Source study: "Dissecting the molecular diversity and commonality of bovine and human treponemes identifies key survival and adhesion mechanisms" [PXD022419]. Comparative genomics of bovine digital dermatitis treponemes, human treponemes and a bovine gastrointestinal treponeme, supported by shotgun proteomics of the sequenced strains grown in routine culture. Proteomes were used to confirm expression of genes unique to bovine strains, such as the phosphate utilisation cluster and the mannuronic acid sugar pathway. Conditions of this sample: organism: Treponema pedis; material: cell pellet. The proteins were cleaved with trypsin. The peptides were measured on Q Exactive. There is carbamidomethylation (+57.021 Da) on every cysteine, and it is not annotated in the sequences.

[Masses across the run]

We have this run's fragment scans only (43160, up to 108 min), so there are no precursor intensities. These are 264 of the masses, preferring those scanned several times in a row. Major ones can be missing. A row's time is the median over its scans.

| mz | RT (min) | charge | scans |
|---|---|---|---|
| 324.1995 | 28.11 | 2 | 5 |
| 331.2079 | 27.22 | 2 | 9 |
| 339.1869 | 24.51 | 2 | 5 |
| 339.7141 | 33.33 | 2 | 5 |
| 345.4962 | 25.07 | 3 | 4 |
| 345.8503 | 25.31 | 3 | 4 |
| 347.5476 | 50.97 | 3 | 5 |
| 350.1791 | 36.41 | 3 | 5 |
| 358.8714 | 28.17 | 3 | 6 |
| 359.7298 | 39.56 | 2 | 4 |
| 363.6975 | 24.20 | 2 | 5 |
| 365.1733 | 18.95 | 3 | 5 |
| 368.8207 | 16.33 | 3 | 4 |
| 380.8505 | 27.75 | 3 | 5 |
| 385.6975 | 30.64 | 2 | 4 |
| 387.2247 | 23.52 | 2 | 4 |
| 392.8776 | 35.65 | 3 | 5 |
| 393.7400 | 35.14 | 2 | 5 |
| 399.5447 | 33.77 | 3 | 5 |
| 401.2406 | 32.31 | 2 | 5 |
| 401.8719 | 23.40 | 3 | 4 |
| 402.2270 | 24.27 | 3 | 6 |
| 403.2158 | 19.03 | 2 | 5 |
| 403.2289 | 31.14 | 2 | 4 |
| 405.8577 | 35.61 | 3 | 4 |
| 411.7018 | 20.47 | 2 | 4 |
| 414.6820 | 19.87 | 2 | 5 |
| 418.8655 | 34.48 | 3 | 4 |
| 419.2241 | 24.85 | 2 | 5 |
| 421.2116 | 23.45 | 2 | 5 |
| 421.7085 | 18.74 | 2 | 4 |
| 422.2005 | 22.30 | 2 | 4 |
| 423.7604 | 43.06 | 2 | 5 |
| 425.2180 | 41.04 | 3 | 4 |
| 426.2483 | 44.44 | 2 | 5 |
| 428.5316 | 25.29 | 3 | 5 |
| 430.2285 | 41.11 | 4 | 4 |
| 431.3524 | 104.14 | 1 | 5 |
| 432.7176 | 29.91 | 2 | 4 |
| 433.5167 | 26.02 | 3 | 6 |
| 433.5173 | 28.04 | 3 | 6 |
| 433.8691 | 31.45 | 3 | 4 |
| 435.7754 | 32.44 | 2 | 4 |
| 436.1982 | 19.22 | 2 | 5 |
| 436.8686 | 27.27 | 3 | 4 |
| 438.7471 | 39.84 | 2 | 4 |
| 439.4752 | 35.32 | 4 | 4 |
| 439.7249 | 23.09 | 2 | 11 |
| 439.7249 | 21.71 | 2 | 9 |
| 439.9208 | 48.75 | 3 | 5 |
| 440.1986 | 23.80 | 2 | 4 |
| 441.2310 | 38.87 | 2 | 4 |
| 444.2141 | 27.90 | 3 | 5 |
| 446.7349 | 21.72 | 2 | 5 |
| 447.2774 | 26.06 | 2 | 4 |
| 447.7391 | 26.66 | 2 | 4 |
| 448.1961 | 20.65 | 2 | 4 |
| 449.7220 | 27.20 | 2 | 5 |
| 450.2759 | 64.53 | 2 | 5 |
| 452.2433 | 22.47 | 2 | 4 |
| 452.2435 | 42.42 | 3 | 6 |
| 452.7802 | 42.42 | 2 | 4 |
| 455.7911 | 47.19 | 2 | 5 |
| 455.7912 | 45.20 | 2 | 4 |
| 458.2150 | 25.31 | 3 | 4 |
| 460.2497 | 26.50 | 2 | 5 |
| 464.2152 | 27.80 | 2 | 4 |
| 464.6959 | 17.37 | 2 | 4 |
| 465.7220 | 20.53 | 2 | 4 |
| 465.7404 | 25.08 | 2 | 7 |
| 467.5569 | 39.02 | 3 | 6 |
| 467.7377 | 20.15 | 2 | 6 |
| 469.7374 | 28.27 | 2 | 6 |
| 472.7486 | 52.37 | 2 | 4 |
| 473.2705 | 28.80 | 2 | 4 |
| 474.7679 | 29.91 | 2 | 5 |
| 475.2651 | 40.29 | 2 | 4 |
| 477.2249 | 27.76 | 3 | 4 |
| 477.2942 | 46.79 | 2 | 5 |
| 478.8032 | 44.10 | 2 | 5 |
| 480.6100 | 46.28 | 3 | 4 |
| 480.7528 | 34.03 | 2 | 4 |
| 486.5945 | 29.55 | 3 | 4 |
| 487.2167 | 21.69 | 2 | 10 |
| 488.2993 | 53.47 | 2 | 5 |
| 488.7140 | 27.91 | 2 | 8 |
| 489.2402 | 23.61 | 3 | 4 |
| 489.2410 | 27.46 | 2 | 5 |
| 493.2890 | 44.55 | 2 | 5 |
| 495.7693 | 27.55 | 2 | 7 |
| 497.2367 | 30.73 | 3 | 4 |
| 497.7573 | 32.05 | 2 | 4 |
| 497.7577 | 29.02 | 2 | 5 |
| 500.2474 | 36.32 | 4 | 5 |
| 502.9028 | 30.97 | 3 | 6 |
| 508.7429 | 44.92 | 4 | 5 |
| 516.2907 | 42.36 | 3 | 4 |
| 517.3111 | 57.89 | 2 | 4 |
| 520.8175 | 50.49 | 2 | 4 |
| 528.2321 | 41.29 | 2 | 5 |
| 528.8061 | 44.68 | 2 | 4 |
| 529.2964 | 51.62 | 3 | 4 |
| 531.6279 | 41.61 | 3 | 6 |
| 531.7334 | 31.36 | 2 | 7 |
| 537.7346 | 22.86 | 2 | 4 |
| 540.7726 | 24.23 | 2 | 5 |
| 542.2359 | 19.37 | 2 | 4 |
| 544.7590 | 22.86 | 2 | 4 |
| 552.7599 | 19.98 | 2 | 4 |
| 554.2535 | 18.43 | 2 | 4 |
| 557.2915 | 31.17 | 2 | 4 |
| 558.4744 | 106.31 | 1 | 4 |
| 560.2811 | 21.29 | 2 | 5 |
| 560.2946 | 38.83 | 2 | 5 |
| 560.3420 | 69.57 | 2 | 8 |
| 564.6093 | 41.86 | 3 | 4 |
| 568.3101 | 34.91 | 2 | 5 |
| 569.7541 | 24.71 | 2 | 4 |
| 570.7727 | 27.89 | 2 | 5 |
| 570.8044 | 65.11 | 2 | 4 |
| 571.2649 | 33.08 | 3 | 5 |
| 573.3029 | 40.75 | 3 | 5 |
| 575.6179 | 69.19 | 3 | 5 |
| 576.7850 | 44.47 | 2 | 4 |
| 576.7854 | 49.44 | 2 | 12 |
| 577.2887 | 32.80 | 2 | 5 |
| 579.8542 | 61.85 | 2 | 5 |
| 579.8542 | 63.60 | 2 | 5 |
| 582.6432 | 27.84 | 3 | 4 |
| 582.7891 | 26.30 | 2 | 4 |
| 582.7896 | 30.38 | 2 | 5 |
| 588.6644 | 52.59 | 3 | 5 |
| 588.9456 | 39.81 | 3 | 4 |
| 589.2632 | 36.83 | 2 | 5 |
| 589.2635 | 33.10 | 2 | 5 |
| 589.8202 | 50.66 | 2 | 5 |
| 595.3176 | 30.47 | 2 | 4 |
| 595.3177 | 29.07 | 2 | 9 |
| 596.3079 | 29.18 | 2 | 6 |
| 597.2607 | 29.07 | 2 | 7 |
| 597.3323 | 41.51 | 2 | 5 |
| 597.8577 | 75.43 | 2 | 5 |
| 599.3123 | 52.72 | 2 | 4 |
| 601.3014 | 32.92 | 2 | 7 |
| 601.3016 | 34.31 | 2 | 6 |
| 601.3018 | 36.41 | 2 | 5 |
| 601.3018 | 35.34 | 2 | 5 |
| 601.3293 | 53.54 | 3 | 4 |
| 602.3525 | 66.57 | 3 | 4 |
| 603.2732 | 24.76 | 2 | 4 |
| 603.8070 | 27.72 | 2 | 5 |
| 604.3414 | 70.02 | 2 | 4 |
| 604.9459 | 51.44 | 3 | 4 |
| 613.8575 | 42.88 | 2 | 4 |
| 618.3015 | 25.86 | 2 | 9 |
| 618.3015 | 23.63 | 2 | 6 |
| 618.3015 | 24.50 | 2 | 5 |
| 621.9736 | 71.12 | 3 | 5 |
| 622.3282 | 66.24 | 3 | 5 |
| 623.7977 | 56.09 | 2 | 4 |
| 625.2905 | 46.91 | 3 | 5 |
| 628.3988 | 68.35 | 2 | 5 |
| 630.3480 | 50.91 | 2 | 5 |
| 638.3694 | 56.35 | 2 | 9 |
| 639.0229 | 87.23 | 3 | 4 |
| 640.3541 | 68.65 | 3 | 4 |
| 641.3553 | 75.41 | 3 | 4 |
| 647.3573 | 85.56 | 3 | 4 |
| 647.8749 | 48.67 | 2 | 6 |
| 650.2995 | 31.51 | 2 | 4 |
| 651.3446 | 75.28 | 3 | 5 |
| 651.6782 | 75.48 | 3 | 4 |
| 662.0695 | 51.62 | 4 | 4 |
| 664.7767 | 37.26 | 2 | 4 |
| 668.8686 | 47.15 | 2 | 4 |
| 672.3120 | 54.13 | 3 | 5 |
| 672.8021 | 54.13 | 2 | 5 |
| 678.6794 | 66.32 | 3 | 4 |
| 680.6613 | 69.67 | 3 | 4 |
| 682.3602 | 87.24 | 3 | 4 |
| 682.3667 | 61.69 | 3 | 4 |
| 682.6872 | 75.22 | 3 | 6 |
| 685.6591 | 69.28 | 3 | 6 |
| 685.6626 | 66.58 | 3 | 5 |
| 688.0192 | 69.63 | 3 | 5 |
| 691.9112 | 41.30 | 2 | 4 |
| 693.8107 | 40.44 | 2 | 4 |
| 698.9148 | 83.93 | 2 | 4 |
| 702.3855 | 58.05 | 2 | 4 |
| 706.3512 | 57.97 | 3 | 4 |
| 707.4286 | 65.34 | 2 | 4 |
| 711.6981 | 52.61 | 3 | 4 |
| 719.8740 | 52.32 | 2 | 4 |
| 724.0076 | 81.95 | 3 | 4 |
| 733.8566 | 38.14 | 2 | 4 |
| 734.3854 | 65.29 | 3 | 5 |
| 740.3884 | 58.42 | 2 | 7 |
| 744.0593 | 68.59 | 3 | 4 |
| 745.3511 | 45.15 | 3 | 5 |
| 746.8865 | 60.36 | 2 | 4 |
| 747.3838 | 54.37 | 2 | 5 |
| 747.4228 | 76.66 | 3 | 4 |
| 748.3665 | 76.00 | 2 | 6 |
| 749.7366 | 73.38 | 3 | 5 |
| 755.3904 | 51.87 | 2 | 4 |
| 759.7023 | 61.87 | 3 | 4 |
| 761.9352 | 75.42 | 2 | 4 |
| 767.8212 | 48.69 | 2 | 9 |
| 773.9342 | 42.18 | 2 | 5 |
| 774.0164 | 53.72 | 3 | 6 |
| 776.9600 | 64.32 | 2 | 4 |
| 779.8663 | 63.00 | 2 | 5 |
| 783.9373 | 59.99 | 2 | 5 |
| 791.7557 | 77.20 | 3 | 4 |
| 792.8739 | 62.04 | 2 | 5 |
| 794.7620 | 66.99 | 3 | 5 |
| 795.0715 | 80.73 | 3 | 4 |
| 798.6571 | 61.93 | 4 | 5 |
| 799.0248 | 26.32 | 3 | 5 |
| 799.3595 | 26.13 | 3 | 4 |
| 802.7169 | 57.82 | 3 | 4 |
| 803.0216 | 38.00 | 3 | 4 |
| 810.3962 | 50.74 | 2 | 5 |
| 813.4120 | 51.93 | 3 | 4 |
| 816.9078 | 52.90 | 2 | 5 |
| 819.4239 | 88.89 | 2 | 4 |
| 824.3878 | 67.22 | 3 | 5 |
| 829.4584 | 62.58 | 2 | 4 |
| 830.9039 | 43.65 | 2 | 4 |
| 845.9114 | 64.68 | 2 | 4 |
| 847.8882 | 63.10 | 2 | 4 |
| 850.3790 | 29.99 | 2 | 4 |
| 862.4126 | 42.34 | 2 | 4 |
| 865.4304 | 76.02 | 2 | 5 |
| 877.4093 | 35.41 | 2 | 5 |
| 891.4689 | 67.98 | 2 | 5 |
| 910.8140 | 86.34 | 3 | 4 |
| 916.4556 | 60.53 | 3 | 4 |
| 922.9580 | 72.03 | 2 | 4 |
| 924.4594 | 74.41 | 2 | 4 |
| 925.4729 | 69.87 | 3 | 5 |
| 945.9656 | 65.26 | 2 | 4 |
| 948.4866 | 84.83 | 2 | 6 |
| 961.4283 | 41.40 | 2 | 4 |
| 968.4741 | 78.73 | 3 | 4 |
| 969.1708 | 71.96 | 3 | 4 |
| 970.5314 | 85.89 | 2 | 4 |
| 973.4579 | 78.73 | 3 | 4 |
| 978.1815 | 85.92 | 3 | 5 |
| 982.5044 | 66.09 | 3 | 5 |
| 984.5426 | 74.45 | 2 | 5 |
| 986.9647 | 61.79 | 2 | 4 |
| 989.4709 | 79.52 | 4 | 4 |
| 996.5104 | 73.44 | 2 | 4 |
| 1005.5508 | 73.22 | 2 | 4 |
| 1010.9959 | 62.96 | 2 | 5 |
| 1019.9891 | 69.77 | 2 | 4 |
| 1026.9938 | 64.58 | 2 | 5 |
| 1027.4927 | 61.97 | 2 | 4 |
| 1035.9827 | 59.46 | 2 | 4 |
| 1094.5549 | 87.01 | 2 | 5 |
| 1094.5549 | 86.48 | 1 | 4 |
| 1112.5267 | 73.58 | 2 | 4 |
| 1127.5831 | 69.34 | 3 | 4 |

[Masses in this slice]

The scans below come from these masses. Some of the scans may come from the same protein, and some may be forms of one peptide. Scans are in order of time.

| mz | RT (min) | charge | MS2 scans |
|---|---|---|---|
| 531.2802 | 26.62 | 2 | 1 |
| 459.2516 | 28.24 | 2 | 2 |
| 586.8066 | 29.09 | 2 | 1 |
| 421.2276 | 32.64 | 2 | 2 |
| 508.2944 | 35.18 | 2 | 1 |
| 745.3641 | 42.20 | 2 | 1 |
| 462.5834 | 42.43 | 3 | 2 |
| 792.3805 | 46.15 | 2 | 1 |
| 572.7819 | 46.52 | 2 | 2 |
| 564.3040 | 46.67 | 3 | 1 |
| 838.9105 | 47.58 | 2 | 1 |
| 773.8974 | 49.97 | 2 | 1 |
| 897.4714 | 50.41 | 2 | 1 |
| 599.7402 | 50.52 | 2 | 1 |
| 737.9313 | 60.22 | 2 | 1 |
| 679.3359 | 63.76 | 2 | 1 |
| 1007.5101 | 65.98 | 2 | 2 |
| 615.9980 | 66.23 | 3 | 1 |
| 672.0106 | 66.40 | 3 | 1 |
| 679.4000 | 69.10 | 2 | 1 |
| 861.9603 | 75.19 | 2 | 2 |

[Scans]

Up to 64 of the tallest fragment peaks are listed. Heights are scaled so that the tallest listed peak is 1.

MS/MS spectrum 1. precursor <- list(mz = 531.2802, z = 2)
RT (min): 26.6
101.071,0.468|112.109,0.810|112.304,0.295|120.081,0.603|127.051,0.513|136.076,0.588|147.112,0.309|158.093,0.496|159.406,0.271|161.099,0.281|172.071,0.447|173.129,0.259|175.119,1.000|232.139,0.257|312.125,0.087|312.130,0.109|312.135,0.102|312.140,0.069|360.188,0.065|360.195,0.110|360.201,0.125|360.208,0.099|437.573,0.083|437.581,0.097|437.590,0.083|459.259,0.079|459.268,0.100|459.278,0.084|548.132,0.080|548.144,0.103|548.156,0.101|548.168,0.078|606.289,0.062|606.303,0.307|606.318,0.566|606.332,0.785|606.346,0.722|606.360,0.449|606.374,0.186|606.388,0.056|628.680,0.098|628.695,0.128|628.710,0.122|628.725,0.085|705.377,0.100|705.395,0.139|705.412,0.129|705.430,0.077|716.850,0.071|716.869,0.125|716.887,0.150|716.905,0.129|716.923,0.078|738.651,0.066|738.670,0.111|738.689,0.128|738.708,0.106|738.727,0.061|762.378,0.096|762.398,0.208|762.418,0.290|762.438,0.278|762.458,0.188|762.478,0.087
Matched peaks: 175.119 y1, 232.139 y2, 360.201 y3, 459.268 y4, 606.332 y5, 705.412 y6, 762.418 y7, 172.071 b2, 158.093 y1-NH3, 101.071 Imm-Q, 120.081 Imm-F
Putative peptide: GNQGVFVQGR
Confidence: 99%
Other contenders: none
Protein: Transcriptional regulator (TPE_1767, S6A498, Treponema pedis)

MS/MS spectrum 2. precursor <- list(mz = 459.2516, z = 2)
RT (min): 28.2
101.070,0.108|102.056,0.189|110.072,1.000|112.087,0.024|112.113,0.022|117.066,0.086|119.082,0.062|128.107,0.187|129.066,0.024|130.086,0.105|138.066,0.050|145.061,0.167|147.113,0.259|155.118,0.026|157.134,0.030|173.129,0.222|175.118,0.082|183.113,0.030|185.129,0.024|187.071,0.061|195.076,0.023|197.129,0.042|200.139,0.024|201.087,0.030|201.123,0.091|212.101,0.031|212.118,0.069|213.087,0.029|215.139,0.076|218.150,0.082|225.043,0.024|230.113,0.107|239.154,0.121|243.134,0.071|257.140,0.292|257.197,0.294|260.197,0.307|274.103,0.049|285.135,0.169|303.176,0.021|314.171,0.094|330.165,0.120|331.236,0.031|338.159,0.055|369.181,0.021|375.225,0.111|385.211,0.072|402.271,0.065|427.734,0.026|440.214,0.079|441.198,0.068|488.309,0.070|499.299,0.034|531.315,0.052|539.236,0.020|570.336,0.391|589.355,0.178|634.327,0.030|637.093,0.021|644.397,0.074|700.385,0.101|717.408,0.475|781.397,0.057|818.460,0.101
Matched peaks: 147.113 y1, 218.150 y2, 331.236 y3, 402.271 y4, 531.315 y5, 644.397 y6, 145.061 b2, 274.103 b3, 130.086 y1-NH3, 200.139 y2-H2O, 201.123 y2-NH3, 369.181 b4-H2O, 117.066 a2, 102.056 Imm-E
Putative peptide: SGEIEAIAK
Confidence: 99%
Other contenders: none
Protein: Lipoprotein (TPE_1998, S5ZPC3, Treponema pedis)

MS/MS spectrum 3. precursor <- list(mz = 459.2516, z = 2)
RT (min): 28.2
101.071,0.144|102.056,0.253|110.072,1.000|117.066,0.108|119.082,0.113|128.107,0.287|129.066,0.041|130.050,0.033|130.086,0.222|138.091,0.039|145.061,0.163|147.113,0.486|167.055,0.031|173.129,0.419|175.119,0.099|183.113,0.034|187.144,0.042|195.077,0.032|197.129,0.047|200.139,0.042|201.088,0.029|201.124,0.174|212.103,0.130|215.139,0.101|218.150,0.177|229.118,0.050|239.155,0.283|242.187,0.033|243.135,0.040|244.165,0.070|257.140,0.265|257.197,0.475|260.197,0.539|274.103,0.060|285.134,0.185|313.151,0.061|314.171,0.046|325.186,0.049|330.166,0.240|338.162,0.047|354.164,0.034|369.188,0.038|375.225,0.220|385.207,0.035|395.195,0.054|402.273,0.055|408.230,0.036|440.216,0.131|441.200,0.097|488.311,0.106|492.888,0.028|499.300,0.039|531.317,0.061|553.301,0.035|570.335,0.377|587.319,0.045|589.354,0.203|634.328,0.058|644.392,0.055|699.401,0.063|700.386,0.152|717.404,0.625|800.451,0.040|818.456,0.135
The same precursor as scan 2 and at about the same time. The peaks in common include that scan's b2, b3, y1, y2, y4, y5 and y6.
Matched peaks: 147.113 y1, 218.150 y2, 402.273 y4, 531.317 y5, 644.392 y6, 145.061 b2, 274.103 b3, 130.086 y1-NH3, 200.139 y2-H2O, 201.124 y2-NH3, 117.066 a2, 102.056 Imm-E
Putative peptide: SGEIEAIAK
Confidence: 99%
Other contenders: none
Protein: Lipoprotein (TPE_1998, S5ZPC3, Treponema pedis)

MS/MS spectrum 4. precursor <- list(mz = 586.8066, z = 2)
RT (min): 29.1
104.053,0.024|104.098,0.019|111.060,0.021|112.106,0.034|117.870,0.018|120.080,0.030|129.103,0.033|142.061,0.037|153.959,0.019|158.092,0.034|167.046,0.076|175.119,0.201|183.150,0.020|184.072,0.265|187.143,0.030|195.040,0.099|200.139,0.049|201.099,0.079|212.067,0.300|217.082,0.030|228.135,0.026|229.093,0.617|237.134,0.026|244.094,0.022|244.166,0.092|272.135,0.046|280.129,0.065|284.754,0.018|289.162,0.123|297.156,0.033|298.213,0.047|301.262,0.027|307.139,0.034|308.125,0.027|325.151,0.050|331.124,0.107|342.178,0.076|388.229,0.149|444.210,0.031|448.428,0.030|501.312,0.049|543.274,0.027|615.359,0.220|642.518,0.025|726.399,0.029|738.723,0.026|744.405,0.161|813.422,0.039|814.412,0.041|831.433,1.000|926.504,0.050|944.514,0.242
Matched peaks: 175.119 y1, 289.162 y2, 388.229 y3, 501.312 y4, 615.359 y5, 744.405 y6, 831.433 y7, 944.514 y8, 229.093 b2, 342.178 b3, 158.092 y1-NH3, 272.135 y2-NH3, 813.422 y7-H2O, 814.412 y7-NH3, 926.504 y8-H2O, 212.067 b2-NH3, 325.151 b3-NH3, 201.099 a2, 200.139 internal-NI-CO, 217.082 internal-SE, 228.135 internal-NI, 244.094 internal-EN, 331.124 internal-SEN, 444.210 internal-NISE
Putative peptide: NNISENIVNR
Confidence: 99%
Other contenders: none
Protein: Lipoprotein (TPE_1998, S5ZPC3, Treponema pedis)

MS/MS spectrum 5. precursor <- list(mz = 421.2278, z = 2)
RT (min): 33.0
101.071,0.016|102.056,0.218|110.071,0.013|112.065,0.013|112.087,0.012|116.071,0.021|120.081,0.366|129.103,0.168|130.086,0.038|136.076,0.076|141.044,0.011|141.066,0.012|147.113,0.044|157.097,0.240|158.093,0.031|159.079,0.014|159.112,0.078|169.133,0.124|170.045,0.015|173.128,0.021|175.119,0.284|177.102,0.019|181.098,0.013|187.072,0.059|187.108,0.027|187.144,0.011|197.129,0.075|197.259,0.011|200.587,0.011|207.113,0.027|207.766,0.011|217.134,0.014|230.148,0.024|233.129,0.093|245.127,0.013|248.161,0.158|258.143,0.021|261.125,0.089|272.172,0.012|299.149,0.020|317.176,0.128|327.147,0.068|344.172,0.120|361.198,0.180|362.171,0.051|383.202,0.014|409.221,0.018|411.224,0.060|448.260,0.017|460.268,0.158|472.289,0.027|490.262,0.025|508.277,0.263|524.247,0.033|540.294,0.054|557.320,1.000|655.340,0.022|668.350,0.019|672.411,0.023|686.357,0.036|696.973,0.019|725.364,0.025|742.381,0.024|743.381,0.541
Matched peaks: 147.113 y1, 248.161 y2, 411.224 y3, 508.277 y4, 655.340 y5, 742.381 y6, 187.108 b2, 129.103 y1-H2O, 130.086 y1-NH3, 230.148 y2-H2O, 490.262 y4-H2O, 159.112 a2, 362.171 internal-PYT, 120.081 Imm-F, 136.076 Imm-Y
Putative peptide: VSFPYTK
Confidence: 99%
Other contenders: none
Protein: Lipoprotein (TPE_1998, S5ZPC3, Treponema pedis)

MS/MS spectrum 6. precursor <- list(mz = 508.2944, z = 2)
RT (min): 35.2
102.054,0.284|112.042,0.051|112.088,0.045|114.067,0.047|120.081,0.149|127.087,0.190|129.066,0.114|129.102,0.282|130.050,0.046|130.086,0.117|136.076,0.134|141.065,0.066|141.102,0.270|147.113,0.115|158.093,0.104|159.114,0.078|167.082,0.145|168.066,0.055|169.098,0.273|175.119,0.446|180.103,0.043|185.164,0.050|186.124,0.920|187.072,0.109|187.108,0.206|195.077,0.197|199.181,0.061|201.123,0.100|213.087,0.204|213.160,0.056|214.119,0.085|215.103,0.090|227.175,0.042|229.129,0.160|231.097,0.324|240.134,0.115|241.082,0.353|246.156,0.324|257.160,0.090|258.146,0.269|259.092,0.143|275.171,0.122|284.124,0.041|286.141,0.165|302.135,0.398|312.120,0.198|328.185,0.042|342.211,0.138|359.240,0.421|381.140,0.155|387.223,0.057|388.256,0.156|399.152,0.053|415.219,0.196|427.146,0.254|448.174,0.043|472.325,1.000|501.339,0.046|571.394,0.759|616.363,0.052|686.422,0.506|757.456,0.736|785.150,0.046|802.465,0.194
Matched peaks: 147.113 y1, 275.171 y2, 388.256 y3, 501.339 y4, 616.363 y5, 802.465 y7, 214.119 b2, 129.102 y1-H2O, 130.086 y1-NH3, 257.160 y2-H2O, 258.146 y2-NH3, 284.124 b3-NH3, 186.124 a2
Putative peptide: NVSVDIIQK
Confidence: 95%
Other contenders: none
Protein: Chromosomal replication initiator protein DnaA (dnaA, S6A7Q6, Treponema pedis)
Another precursor seems to contribute: EEADVLIAR/2 at m/z 508.28, with 175.119 y1, 246.156 y2, 259.092 b2, 359.240 y3, 472.325 y4, 571.394 y5, 686.422 y6, 757.456 y7

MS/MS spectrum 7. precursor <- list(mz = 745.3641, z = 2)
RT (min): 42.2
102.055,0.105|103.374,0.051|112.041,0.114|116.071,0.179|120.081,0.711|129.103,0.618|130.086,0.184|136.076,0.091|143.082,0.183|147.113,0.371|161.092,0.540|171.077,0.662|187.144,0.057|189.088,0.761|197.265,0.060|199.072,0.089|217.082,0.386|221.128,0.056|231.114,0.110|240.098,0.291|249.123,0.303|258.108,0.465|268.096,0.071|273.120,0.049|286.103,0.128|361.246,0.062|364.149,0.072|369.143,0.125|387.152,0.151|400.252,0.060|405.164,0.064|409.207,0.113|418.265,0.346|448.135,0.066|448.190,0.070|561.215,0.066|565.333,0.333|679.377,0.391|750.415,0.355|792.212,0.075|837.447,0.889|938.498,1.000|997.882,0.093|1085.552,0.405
Matched peaks: 147.113 y1, 361.246 y3, 418.265 y4, 565.333 y5, 679.377 y6, 750.415 y7, 837.447 y8, 938.498 y9, 1085.552 y10, 189.088 b2, 405.164 b4, 129.103 y1-H2O, 130.086 y1-NH3, 400.252 y4-H2O, 171.077 b2-H2O, 258.108 b3-H2O, 387.152 b4-H2O, 161.092 a2, 199.072 internal-SE-H2O, 217.082 internal-SE, 221.128 internal-FT-CO, 231.114 internal-FT-H2O, 249.123 internal-FT, 273.120 internal-SAN, 364.149 internal-SEF, 102.055 Imm-E, 120.081 Imm-F
Putative peptide: TSSEFTSANFGTLK
Confidence: 99%
Other contenders: none
Protein: Lipoprotein (TPE_1998, S5ZPC3, Treponema pedis)

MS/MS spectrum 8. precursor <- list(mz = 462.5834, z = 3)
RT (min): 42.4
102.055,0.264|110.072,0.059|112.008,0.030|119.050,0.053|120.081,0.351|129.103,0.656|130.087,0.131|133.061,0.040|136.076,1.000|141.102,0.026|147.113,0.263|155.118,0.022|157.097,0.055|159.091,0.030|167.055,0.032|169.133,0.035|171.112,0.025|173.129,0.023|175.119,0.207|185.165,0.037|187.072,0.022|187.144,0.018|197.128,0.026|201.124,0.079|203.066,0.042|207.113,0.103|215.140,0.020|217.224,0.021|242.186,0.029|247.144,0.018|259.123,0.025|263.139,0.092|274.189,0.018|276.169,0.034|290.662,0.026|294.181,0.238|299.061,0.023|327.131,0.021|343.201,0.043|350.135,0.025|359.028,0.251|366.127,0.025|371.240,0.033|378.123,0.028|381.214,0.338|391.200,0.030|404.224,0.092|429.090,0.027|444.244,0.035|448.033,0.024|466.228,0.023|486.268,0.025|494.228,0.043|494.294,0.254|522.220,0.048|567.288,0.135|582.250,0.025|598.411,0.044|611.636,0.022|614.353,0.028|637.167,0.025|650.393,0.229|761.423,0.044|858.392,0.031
Matched peaks: 147.113 y1, 294.181 y2, 381.214 y3, 494.294 y4, 650.393 y6, 242.186 b2, 444.244 b4, 129.103 y1-H2O, 130.087 y1-NH3, 276.169 y2-H2O, 761.423 y7-H2O, 157.097 internal-GV, 173.129 internal-LS-CO, 187.072 internal-EG, 201.124 internal-LS, 203.066 internal-SD, 350.135 internal-YEG, 366.127 internal-SDY, 494.228 internal-KSDY, 102.055 Imm-E, 120.081 Imm-F, 136.076 Imm-Y
Putative peptide: LKSDYEGVLSFK
Confidence: 99%
Other contenders: none
Protein: Lipoprotein (TPE_1998, S5ZPC3, Treponema pedis)

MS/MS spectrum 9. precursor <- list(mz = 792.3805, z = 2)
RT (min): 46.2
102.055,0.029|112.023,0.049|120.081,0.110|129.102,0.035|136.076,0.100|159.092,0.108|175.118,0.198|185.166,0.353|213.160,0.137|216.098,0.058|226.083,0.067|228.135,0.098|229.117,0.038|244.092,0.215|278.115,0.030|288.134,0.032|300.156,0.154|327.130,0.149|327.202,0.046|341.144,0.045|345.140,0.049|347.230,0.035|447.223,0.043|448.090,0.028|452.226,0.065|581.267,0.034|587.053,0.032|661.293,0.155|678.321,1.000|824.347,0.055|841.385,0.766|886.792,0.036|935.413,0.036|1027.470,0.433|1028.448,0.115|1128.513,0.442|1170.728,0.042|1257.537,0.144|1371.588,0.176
Matched peaks: 175.118 y1, 452.226 y3, 581.267 y4, 678.321 y5, 841.385 y6, 1027.470 y7, 1128.513 y8, 1371.588 y10, 213.160 b2, 327.202 b3, 661.293 y5-NH3, 824.347 y6-NH3, 185.166 a2, 216.098 internal-NE-CO, 226.083 internal-NE-H2O, 228.135 internal-LN, 244.092 internal-NE, 278.115 internal-NY, 288.134 internal-TW, 327.130 internal-NET-H2O, 341.144 internal-PEN, 345.140 internal-NET, 102.055 Imm-E, 136.076 Imm-Y, 159.092 Imm-W
Putative peptide: VLNETWYPENYR
Confidence: 99%
Other contenders: none
Protein: Lipoprotein (TPE_1998, S5ZPC3, Treponema pedis)

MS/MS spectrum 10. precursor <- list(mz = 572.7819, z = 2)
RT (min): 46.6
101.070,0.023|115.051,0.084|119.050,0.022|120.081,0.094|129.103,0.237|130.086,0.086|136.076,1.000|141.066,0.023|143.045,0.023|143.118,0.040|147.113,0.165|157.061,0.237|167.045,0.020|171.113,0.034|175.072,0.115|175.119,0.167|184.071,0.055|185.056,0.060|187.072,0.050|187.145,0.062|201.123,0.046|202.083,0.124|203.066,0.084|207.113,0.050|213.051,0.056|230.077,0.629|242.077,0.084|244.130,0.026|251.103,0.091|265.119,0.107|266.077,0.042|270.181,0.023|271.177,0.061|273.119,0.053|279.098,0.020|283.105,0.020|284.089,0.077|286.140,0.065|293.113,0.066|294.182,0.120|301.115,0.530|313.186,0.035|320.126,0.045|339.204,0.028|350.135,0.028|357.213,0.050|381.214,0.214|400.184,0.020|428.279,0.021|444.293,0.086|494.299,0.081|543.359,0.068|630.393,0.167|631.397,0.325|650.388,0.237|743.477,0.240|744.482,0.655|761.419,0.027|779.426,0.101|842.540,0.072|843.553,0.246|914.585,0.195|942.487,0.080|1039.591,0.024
Relative to scan 8, this peptide measures about 241.18 Da lighter. The peaks in common include scan 8's y1, y2, y3, y4 and y6. Moved by the same mass: that scan's b4 to 203.066 (b2 here).
Matched peaks: 147.113 y1, 294.182 y2, 381.214 y3, 494.299 y4, 650.388 y6, 779.426 y7, 942.487 y8, 203.066 b2, 129.103 y1-H2O, 130.086 y1-NH3, 761.419 y7-H2O, 185.056 b2-H2O, 175.072 a2, 270.181 internal-GVL, 286.140 internal-EGV, 350.135 internal-YEG, 357.213 internal-GVLS, 120.081 Imm-F, 136.076 Imm-Y
Putative peptide: SDYEGVLSFK
Confidence: 99%
Other contenders: none
Protein: Lipoprotein (TPE_1998, S5ZPC3, Treponema pedis)

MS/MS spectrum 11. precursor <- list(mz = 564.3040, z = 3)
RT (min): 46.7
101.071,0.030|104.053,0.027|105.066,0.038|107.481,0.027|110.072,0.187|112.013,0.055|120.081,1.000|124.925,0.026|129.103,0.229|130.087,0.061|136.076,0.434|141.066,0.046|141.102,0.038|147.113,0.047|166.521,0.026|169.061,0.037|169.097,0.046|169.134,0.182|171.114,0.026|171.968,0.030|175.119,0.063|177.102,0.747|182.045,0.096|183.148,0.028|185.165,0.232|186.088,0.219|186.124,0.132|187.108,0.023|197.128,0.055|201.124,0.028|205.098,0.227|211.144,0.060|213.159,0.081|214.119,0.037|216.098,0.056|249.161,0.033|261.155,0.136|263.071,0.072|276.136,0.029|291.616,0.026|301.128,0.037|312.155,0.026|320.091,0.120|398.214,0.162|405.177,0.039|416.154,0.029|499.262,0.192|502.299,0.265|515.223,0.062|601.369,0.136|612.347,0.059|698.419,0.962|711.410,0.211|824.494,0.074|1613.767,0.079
Matched peaks: 147.113 y1, 261.155 y2, 398.214 y3, 499.262 y4, 612.347 y5, 711.410 y6, 824.494 y7, 205.098 b2, 276.136 b3, 129.103 y1-H2O, 130.087 y1-NH3, 177.102 a2, 169.097 internal-VS-H2O, 185.165 internal-IV-CO, 186.088 internal-AN, 186.124 internal-NV-CO, 187.108 internal-VS, 213.159 internal-IV, 214.119 internal-NV, 216.098 internal-SQ, 101.071 Imm-Q, 110.072 Imm-H, 120.081 Imm-F, 136.076 Imm-Y
Putative peptide: GFANVSQYIVITHNK
Confidence: 99%
Other contenders: none
Protein: Chromosome partition protein Smc (smc, A0AA87NPP6, Treponema medium)

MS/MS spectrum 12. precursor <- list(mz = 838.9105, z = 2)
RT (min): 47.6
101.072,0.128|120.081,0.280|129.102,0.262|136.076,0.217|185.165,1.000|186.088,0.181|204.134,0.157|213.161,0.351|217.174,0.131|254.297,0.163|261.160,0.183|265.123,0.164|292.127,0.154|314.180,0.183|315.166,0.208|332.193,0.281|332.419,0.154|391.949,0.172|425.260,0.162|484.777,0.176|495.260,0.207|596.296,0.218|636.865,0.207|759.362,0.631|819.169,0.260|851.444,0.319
Matched peaks: 204.134 y2, 332.193 y3, 495.260 y4, 596.296 y5, 759.362 y6, 213.161 b2, 129.102 y1-H2O, 314.180 y3-H2O, 315.166 y3-NH3, 185.165 a2, 186.088 internal-GQ, 292.127 internal-YQ, 101.072 Imm-Q, 120.081 Imm-F, 136.076 Imm-Y
Putative peptide: VLGQNFCVYTYQGK
Confidence: 90%
Other contenders: none
Protein: Transcriptional regulator (TPE_1767, S6A498, Treponema pedis)

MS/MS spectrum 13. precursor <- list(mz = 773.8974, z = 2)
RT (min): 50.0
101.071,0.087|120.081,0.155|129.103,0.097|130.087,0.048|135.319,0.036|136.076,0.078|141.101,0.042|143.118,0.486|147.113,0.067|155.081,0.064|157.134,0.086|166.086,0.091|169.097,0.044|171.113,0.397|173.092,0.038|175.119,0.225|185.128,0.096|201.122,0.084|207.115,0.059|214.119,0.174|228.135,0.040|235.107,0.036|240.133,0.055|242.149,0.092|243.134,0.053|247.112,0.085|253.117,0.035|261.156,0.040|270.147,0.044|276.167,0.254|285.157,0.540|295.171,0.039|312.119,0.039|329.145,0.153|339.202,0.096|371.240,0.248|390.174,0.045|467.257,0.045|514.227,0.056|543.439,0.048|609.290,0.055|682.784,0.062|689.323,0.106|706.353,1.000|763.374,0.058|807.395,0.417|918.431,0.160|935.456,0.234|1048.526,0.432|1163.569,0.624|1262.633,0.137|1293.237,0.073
Matched peaks: 175.119 y1, 276.167 y2, 609.290 y5, 706.353 y6, 807.395 y7, 935.456 y8, 1048.526 y9, 1163.569 y10, 1262.633 y11, 171.113 b2, 285.157 b3, 689.323 y6-NH3, 918.431 y8-NH3, 143.118 a2, 155.081 internal-PG, 214.119 internal-NV, 228.135 internal-LN, 242.149 internal-LQ, 329.145 internal-NVD, 101.071 Imm-Q, 120.081 Imm-F
Putative peptide: GLNVDLQTPGFETR
Confidence: 99%
Other contenders: none
Protein: Chromosomal replication initiator protein DnaA (dnaA, S6A7Q6, Treponema pedis)

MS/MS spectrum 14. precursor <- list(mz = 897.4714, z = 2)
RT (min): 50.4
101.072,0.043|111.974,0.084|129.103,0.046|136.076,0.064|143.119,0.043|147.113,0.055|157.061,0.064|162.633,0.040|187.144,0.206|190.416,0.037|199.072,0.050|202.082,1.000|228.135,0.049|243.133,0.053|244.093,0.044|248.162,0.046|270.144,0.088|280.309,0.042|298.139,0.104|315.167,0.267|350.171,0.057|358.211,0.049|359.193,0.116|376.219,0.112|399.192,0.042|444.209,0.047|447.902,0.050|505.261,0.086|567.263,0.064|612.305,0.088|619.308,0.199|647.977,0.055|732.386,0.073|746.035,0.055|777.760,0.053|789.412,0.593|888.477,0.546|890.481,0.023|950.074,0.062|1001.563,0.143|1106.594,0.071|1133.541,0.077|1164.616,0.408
Matched peaks: 147.113 y1, 248.162 y2, 376.219 y3, 505.261 y4, 619.308 y5, 732.386 y6, 789.412 y7, 888.477 y8, 1001.563 y9, 1164.616 y10, 202.082 b2, 315.167 b3, 444.209 b4, 129.103 y1-H2O, 358.211 y3-H2O, 359.193 y3-NH3, 298.139 b3-NH3, 612.305 b6-H2O, 228.135 internal-NI, 243.133 internal-IE, 244.093 internal-NE, 350.171 internal-SVY, 101.072 Imm-Q, 136.076 Imm-Y
Putative peptide: SNIESVYIVGLNEQTK
Confidence: 99%
Other contenders: none
Protein: Lipoprotein (TPE_1998, S5ZPC3, Treponema pedis)

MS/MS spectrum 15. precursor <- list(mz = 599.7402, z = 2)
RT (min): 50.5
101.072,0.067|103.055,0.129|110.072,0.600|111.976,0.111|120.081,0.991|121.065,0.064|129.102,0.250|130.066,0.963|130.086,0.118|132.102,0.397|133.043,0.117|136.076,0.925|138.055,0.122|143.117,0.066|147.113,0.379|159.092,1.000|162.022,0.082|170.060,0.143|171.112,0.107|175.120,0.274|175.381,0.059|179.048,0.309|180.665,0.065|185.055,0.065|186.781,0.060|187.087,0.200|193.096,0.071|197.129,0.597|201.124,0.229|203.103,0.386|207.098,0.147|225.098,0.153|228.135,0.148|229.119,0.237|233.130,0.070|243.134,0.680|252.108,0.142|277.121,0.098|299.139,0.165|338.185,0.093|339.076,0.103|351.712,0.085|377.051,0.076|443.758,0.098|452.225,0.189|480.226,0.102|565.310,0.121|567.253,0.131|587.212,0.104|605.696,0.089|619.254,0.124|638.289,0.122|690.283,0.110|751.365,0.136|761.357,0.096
Matched peaks: no assignments
Putative peptide: unassigned

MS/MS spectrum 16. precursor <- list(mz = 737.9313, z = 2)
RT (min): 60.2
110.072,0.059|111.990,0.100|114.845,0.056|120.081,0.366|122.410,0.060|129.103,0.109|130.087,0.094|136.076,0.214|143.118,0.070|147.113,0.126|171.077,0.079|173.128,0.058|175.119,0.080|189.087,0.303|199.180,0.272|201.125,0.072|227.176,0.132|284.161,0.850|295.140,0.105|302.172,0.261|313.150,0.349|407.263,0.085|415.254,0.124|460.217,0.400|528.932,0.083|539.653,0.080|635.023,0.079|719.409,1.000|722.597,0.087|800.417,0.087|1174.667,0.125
Matched peaks: 147.113 y1, 407.263 y3, 719.409 y6, 189.087 b2, 302.172 b3, 415.254 b4, 129.103 y1-H2O, 130.087 y1-NH3, 171.077 b2-H2O, 284.161 b3-H2O, 173.128 internal-SI-CO, 199.180 internal-II-CO, 201.125 internal-SI, 227.176 internal-II, 295.140 internal-PSQ-H2O, 313.150 internal-PSQ, 460.217 internal-PSQF, 120.081 Imm-F
Putative peptide: TSIIIEVPSQFIK
Confidence: 99%
Other contenders: none
Protein: Chromosomal replication initiator protein DnaA (dnaA, S6A7Q6, Treponema pedis)

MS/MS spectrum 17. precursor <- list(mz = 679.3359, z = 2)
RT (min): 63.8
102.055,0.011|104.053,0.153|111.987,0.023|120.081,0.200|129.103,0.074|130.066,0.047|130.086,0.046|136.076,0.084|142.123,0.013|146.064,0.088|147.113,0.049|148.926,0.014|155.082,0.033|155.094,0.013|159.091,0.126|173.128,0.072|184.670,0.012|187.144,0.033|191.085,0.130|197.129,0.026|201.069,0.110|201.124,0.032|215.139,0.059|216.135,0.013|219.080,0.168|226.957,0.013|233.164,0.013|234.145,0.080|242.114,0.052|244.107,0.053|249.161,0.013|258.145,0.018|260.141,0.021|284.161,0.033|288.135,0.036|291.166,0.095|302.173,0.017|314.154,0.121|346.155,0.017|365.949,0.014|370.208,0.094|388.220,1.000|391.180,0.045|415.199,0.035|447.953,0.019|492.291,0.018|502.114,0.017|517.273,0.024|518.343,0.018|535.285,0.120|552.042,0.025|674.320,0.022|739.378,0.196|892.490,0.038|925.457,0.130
Matched peaks: 147.113 y1, 234.145 y2, 291.166 y3, 388.220 y4, 535.285 y5, 739.378 y7, 925.457 y8, 219.080 b2, 129.103 y1-H2O, 130.086 y1-NH3, 216.135 y2-H2O, 370.208 y4-H2O, 517.273 y5-H2O, 201.069 b2-H2O, 314.154 b3-H2O, 415.199 b4-H2O, 191.085 a2, 155.082 internal-PG, 173.128 internal-SL-CO, 187.144 internal-LT-CO, 197.129 internal-LT-H2O, 201.124 internal-SL, 215.139 internal-LT, 242.114 internal-PGS, 244.107 internal-WG, 260.141 internal-TW-CO, 284.161 internal-SLT-H2O, 288.135 internal-TW, 302.173 internal-SLT, 391.180 internal-WGF, 104.053 Imm-M, 120.081 Imm-F, 159.091 Imm-W
Putative peptide: MSLTWGFFPGSK
Confidence: 99%
Other contenders: none
Protein: Lipoprotein (TPE_1998, S5ZPC3, Treponema pedis)

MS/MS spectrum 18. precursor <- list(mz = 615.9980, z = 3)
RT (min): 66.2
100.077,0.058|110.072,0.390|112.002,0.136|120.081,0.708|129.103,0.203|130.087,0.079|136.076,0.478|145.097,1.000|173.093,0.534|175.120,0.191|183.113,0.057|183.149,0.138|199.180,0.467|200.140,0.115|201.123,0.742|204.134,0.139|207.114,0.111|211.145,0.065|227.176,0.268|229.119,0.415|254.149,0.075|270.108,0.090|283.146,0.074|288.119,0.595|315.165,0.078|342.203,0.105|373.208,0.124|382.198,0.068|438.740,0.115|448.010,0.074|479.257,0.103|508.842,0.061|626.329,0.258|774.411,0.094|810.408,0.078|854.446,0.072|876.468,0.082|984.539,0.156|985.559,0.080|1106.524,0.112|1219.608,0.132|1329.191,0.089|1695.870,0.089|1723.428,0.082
Matched peaks: 204.134 y2, 479.257 y4, 626.329 y5, 382.198 y6++, 876.468 y7, 438.740 y7++, 1106.524 y9, 1219.608 y10, 173.093 b2, 288.119 b3, 129.103 y1-H2O, 130.087 y1-NH3, 315.165 y3-NH3, 270.108 b3-H2O, 145.097 a2, 199.180 internal-IL-CO, 201.123 internal-DI-CO, 227.176 internal-IL, 229.119 internal-DI, 342.203 internal-DIL, 110.072 Imm-H, 120.081 Imm-F
Putative peptide: TADILLIDDIHFFQGK
Confidence: 99%
Other contenders: none
Protein: Chromosomal replication initiator protein DnaA (dnaA, S6A7Q6, Treponema pedis)

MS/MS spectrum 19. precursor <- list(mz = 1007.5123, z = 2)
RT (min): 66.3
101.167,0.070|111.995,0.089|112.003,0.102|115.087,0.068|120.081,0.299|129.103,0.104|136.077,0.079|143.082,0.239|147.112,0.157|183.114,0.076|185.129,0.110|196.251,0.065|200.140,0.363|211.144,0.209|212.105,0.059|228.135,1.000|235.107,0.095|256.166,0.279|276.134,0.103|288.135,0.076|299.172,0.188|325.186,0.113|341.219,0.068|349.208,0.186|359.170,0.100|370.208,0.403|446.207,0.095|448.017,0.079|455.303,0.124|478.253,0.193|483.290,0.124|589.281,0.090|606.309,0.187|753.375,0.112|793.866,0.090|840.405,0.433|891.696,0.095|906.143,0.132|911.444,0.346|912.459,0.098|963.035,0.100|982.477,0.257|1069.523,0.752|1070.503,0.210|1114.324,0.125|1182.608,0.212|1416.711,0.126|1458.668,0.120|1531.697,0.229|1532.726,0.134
Matched peaks: 147.112 y1, 349.208 y3, 478.253 y4, 606.309 y5, 753.375 y6, 840.405 y7, 911.444 y8, 982.477 y9, 1069.523 y10, 1182.608 y11, 1416.711 y13, 1531.697 y14, 143.082 b2, 256.166 b3, 370.208 b4, 483.290 b5, 129.103 y1-H2O, 589.281 y5-NH3, 115.087 a2, 185.129 internal-AL, 200.140 internal-LN-CO, 228.135 internal-LN, 235.107 internal-SF, 276.134 internal-FQ, 299.172 internal-ALN, 341.219 internal-LNI, 120.081 Imm-F
Putative peptide: AALNIDSFISAASFQETTK
Confidence: 99%
Other contenders: none
Protein: DNA-directed RNA polymerase subunit beta' (rpoC, A0AA87NRH8, Treponema medium)

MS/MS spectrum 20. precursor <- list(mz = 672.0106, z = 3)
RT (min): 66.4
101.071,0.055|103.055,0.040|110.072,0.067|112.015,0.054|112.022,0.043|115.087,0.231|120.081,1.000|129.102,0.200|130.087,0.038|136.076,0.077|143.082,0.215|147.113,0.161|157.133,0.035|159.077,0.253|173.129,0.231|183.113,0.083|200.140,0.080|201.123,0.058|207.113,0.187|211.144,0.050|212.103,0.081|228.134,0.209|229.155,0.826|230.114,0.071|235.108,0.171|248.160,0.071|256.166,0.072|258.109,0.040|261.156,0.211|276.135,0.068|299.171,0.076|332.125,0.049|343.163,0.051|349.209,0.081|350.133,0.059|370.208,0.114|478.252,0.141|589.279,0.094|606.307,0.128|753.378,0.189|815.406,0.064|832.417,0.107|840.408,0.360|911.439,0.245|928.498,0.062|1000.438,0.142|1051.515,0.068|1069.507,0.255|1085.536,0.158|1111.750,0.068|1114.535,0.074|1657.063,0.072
The same neutral mass as scan 19, in a different charge state and at about the same time. Shared peaks include scan 19's y1, y3, y4, y5, y6, y7, y8 and y10.
Matched peaks: 147.113 y1, 248.160 y2, 349.209 y3, 478.252 y4, 606.307 y5, 753.378 y6, 840.408 y7, 911.439 y8, 1069.507 y10, 143.082 b2, 256.166 b3, 370.208 b4, 832.417 b8, 129.102 y1-H2O, 130.087 y1-NH3, 589.279 y5-NH3, 1051.515 y10-H2O, 815.406 b8-NH3, 115.087 a2, 159.077 internal-SA, 173.129 internal-IS-CO, 183.113 internal-IS-H2O, 200.140 internal-LN-CO, 201.123 internal-IS, 207.113 internal-SF-CO, 212.103 internal-SAA-H2O, 228.134 internal-LN, 230.114 internal-SAA, 235.108 internal-SF, 258.109 internal-QE, 276.135 internal-FQ, 299.171 internal-ALN, 332.125 internal-DSF-H2O, 343.163 internal-NID, 350.133 internal-DSF, 101.071 Imm-Q, 120.081 Imm-F
Putative peptide: AALNIDSFISAASFQETTK
Confidence: 99%
Other contenders: none
Protein: DNA-directed RNA polymerase subunit beta' (rpoC, A0AA87NRH8, Treponema medium)

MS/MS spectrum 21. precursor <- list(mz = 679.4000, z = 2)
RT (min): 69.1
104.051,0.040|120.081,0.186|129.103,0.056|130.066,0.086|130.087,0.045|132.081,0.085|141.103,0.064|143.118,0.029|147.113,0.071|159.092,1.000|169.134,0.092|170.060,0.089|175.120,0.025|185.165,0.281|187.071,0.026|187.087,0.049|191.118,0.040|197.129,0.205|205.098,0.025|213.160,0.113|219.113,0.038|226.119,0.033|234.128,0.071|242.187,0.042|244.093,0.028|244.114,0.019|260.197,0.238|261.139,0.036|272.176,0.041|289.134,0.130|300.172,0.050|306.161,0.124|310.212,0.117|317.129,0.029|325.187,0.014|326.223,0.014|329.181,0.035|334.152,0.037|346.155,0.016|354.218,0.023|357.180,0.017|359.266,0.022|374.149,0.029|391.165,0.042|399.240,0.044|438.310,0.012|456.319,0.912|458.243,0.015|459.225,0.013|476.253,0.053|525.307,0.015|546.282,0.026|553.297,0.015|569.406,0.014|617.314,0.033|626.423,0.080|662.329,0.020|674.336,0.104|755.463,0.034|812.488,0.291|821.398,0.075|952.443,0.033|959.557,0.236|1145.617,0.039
Matched peaks: 147.113 y1, 260.197 y2, 359.266 y3, 456.319 y4, 569.406 y5, 626.423 y6, 755.463 y7, 812.488 y8, 959.557 y9, 213.160 b2, 399.240 b3, 129.103 y1-H2O, 130.087 y1-NH3, 242.187 y2-H2O, 438.310 y4-H2O, 185.165 a2, 169.134 internal-PV-CO, 187.071 internal-GE, 197.129 internal-PV, 205.098 internal-FG, 244.093 internal-GEG, 272.176 internal-LW-CO, 300.172 internal-LW, 310.212 internal-IPV, 357.180 internal-GEGI, 120.081 Imm-F, 159.092 Imm-W
Putative peptide: VLWFGEGIPVLK
Confidence: 99%
Other contenders: none
Protein: Lipoprotein (TPE_1998, S5ZPC3, Treponema pedis)

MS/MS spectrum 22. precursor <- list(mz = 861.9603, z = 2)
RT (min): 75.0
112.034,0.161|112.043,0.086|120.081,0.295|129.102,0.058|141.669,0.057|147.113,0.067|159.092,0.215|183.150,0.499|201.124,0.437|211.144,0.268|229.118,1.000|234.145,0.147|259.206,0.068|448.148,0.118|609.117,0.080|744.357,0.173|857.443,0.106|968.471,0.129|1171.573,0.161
Matched peaks: 147.113 y1, 234.145 y2, 744.357 y6, 857.443 y7, 1171.573 y9, 229.118 b2, 129.102 y1-H2O, 968.471 y8-NH3, 201.124 a2, 183.150 internal-IP-CO, 211.144 internal-IP, 120.081 Imm-F, 159.092 Imm-W
Putative peptide: VEIPLWQLSFFESK
Confidence: 90%
Other contenders: none
Protein: Lipoprotein (TPE_1998, S5ZPC3, Treponema pedis)

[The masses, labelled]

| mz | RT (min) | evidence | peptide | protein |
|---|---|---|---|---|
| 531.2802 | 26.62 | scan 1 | GNQGVFVQGR | Transcriptional regulator (S6A498) |
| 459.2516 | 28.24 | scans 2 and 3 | SGEIEAIAK | Lipoprotein (S5ZPC3) |
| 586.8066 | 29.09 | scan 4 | NNISENIVNR | Lipoprotein (S5ZPC3) |
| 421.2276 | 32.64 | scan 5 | VSFPYTK | Lipoprotein (S5ZPC3) |
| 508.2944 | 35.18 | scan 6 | NVSVDIIQK | dnaA |
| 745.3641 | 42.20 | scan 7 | TSSEFTSANFGTLK | Lipoprotein (S5ZPC3) |
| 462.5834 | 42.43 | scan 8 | LKSDYEGVLSFK | Lipoprotein (S5ZPC3) |
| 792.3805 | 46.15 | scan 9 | VLNETWYPENYR | Lipoprotein (S5ZPC3) |
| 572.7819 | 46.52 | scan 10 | SDYEGVLSFK | Lipoprotein (S5ZPC3) |
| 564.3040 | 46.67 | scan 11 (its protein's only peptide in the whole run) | GFANVSQYIVITHNK | smc (rests on one peptide) |
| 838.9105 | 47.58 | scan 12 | VLGQNFCVYTYQGK | Transcriptional regulator (S6A498) |
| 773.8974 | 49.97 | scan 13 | GLNVDLQTPGFETR | dnaA |
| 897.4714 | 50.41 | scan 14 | SNIESVYIVGLNEQTK | Lipoprotein (S5ZPC3) |
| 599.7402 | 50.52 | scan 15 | unlabelled | - |
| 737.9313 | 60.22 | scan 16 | TSIIIEVPSQFIK | dnaA |
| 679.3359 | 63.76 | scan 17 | MSLTWGFFPGSK | Lipoprotein (S5ZPC3) |
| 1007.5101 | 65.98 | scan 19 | AALNIDSFISAASFQETTK | rpoC |
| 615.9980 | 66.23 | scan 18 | TADILLIDDIHFFQGK | dnaA |
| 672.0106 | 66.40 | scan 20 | AALNIDSFISAASFQETTK | rpoC |
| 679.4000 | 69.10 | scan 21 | VLWFGEGIPVLK | Lipoprotein (S5ZPC3) |
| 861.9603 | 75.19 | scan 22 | VEIPLWQLSFFESK | Lipoprotein (S5ZPC3) |

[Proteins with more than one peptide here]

- Scans 1 and 12: 2 peptides of Transcriptional regulator (TPE_1767, S6A498, Treponema pedis). These scans cover residues 88-97 and 173-186 of its 361 residues.
- Scans 2, 3, 4, 5, 7, 8, 9, 10, 14, 17, 21 and 22: 11 peptides of Lipoprotein (TPE_1998, S5ZPC3, Treponema pedis). These scans cover residues 51-66, 69-82, 131-142, 196-207, 220-231, 244-250, 310-332, 372-383 and 410-419 of its 432 residues.
- Scans 6, 13, 16 and 18: 4 peptides of Chromosomal replication initiator protein DnaA (dnaA, S6A7Q6, Treponema pedis). These scans cover residues 41-53, 218-233, 279-292 and 364-372 of its 462 residues.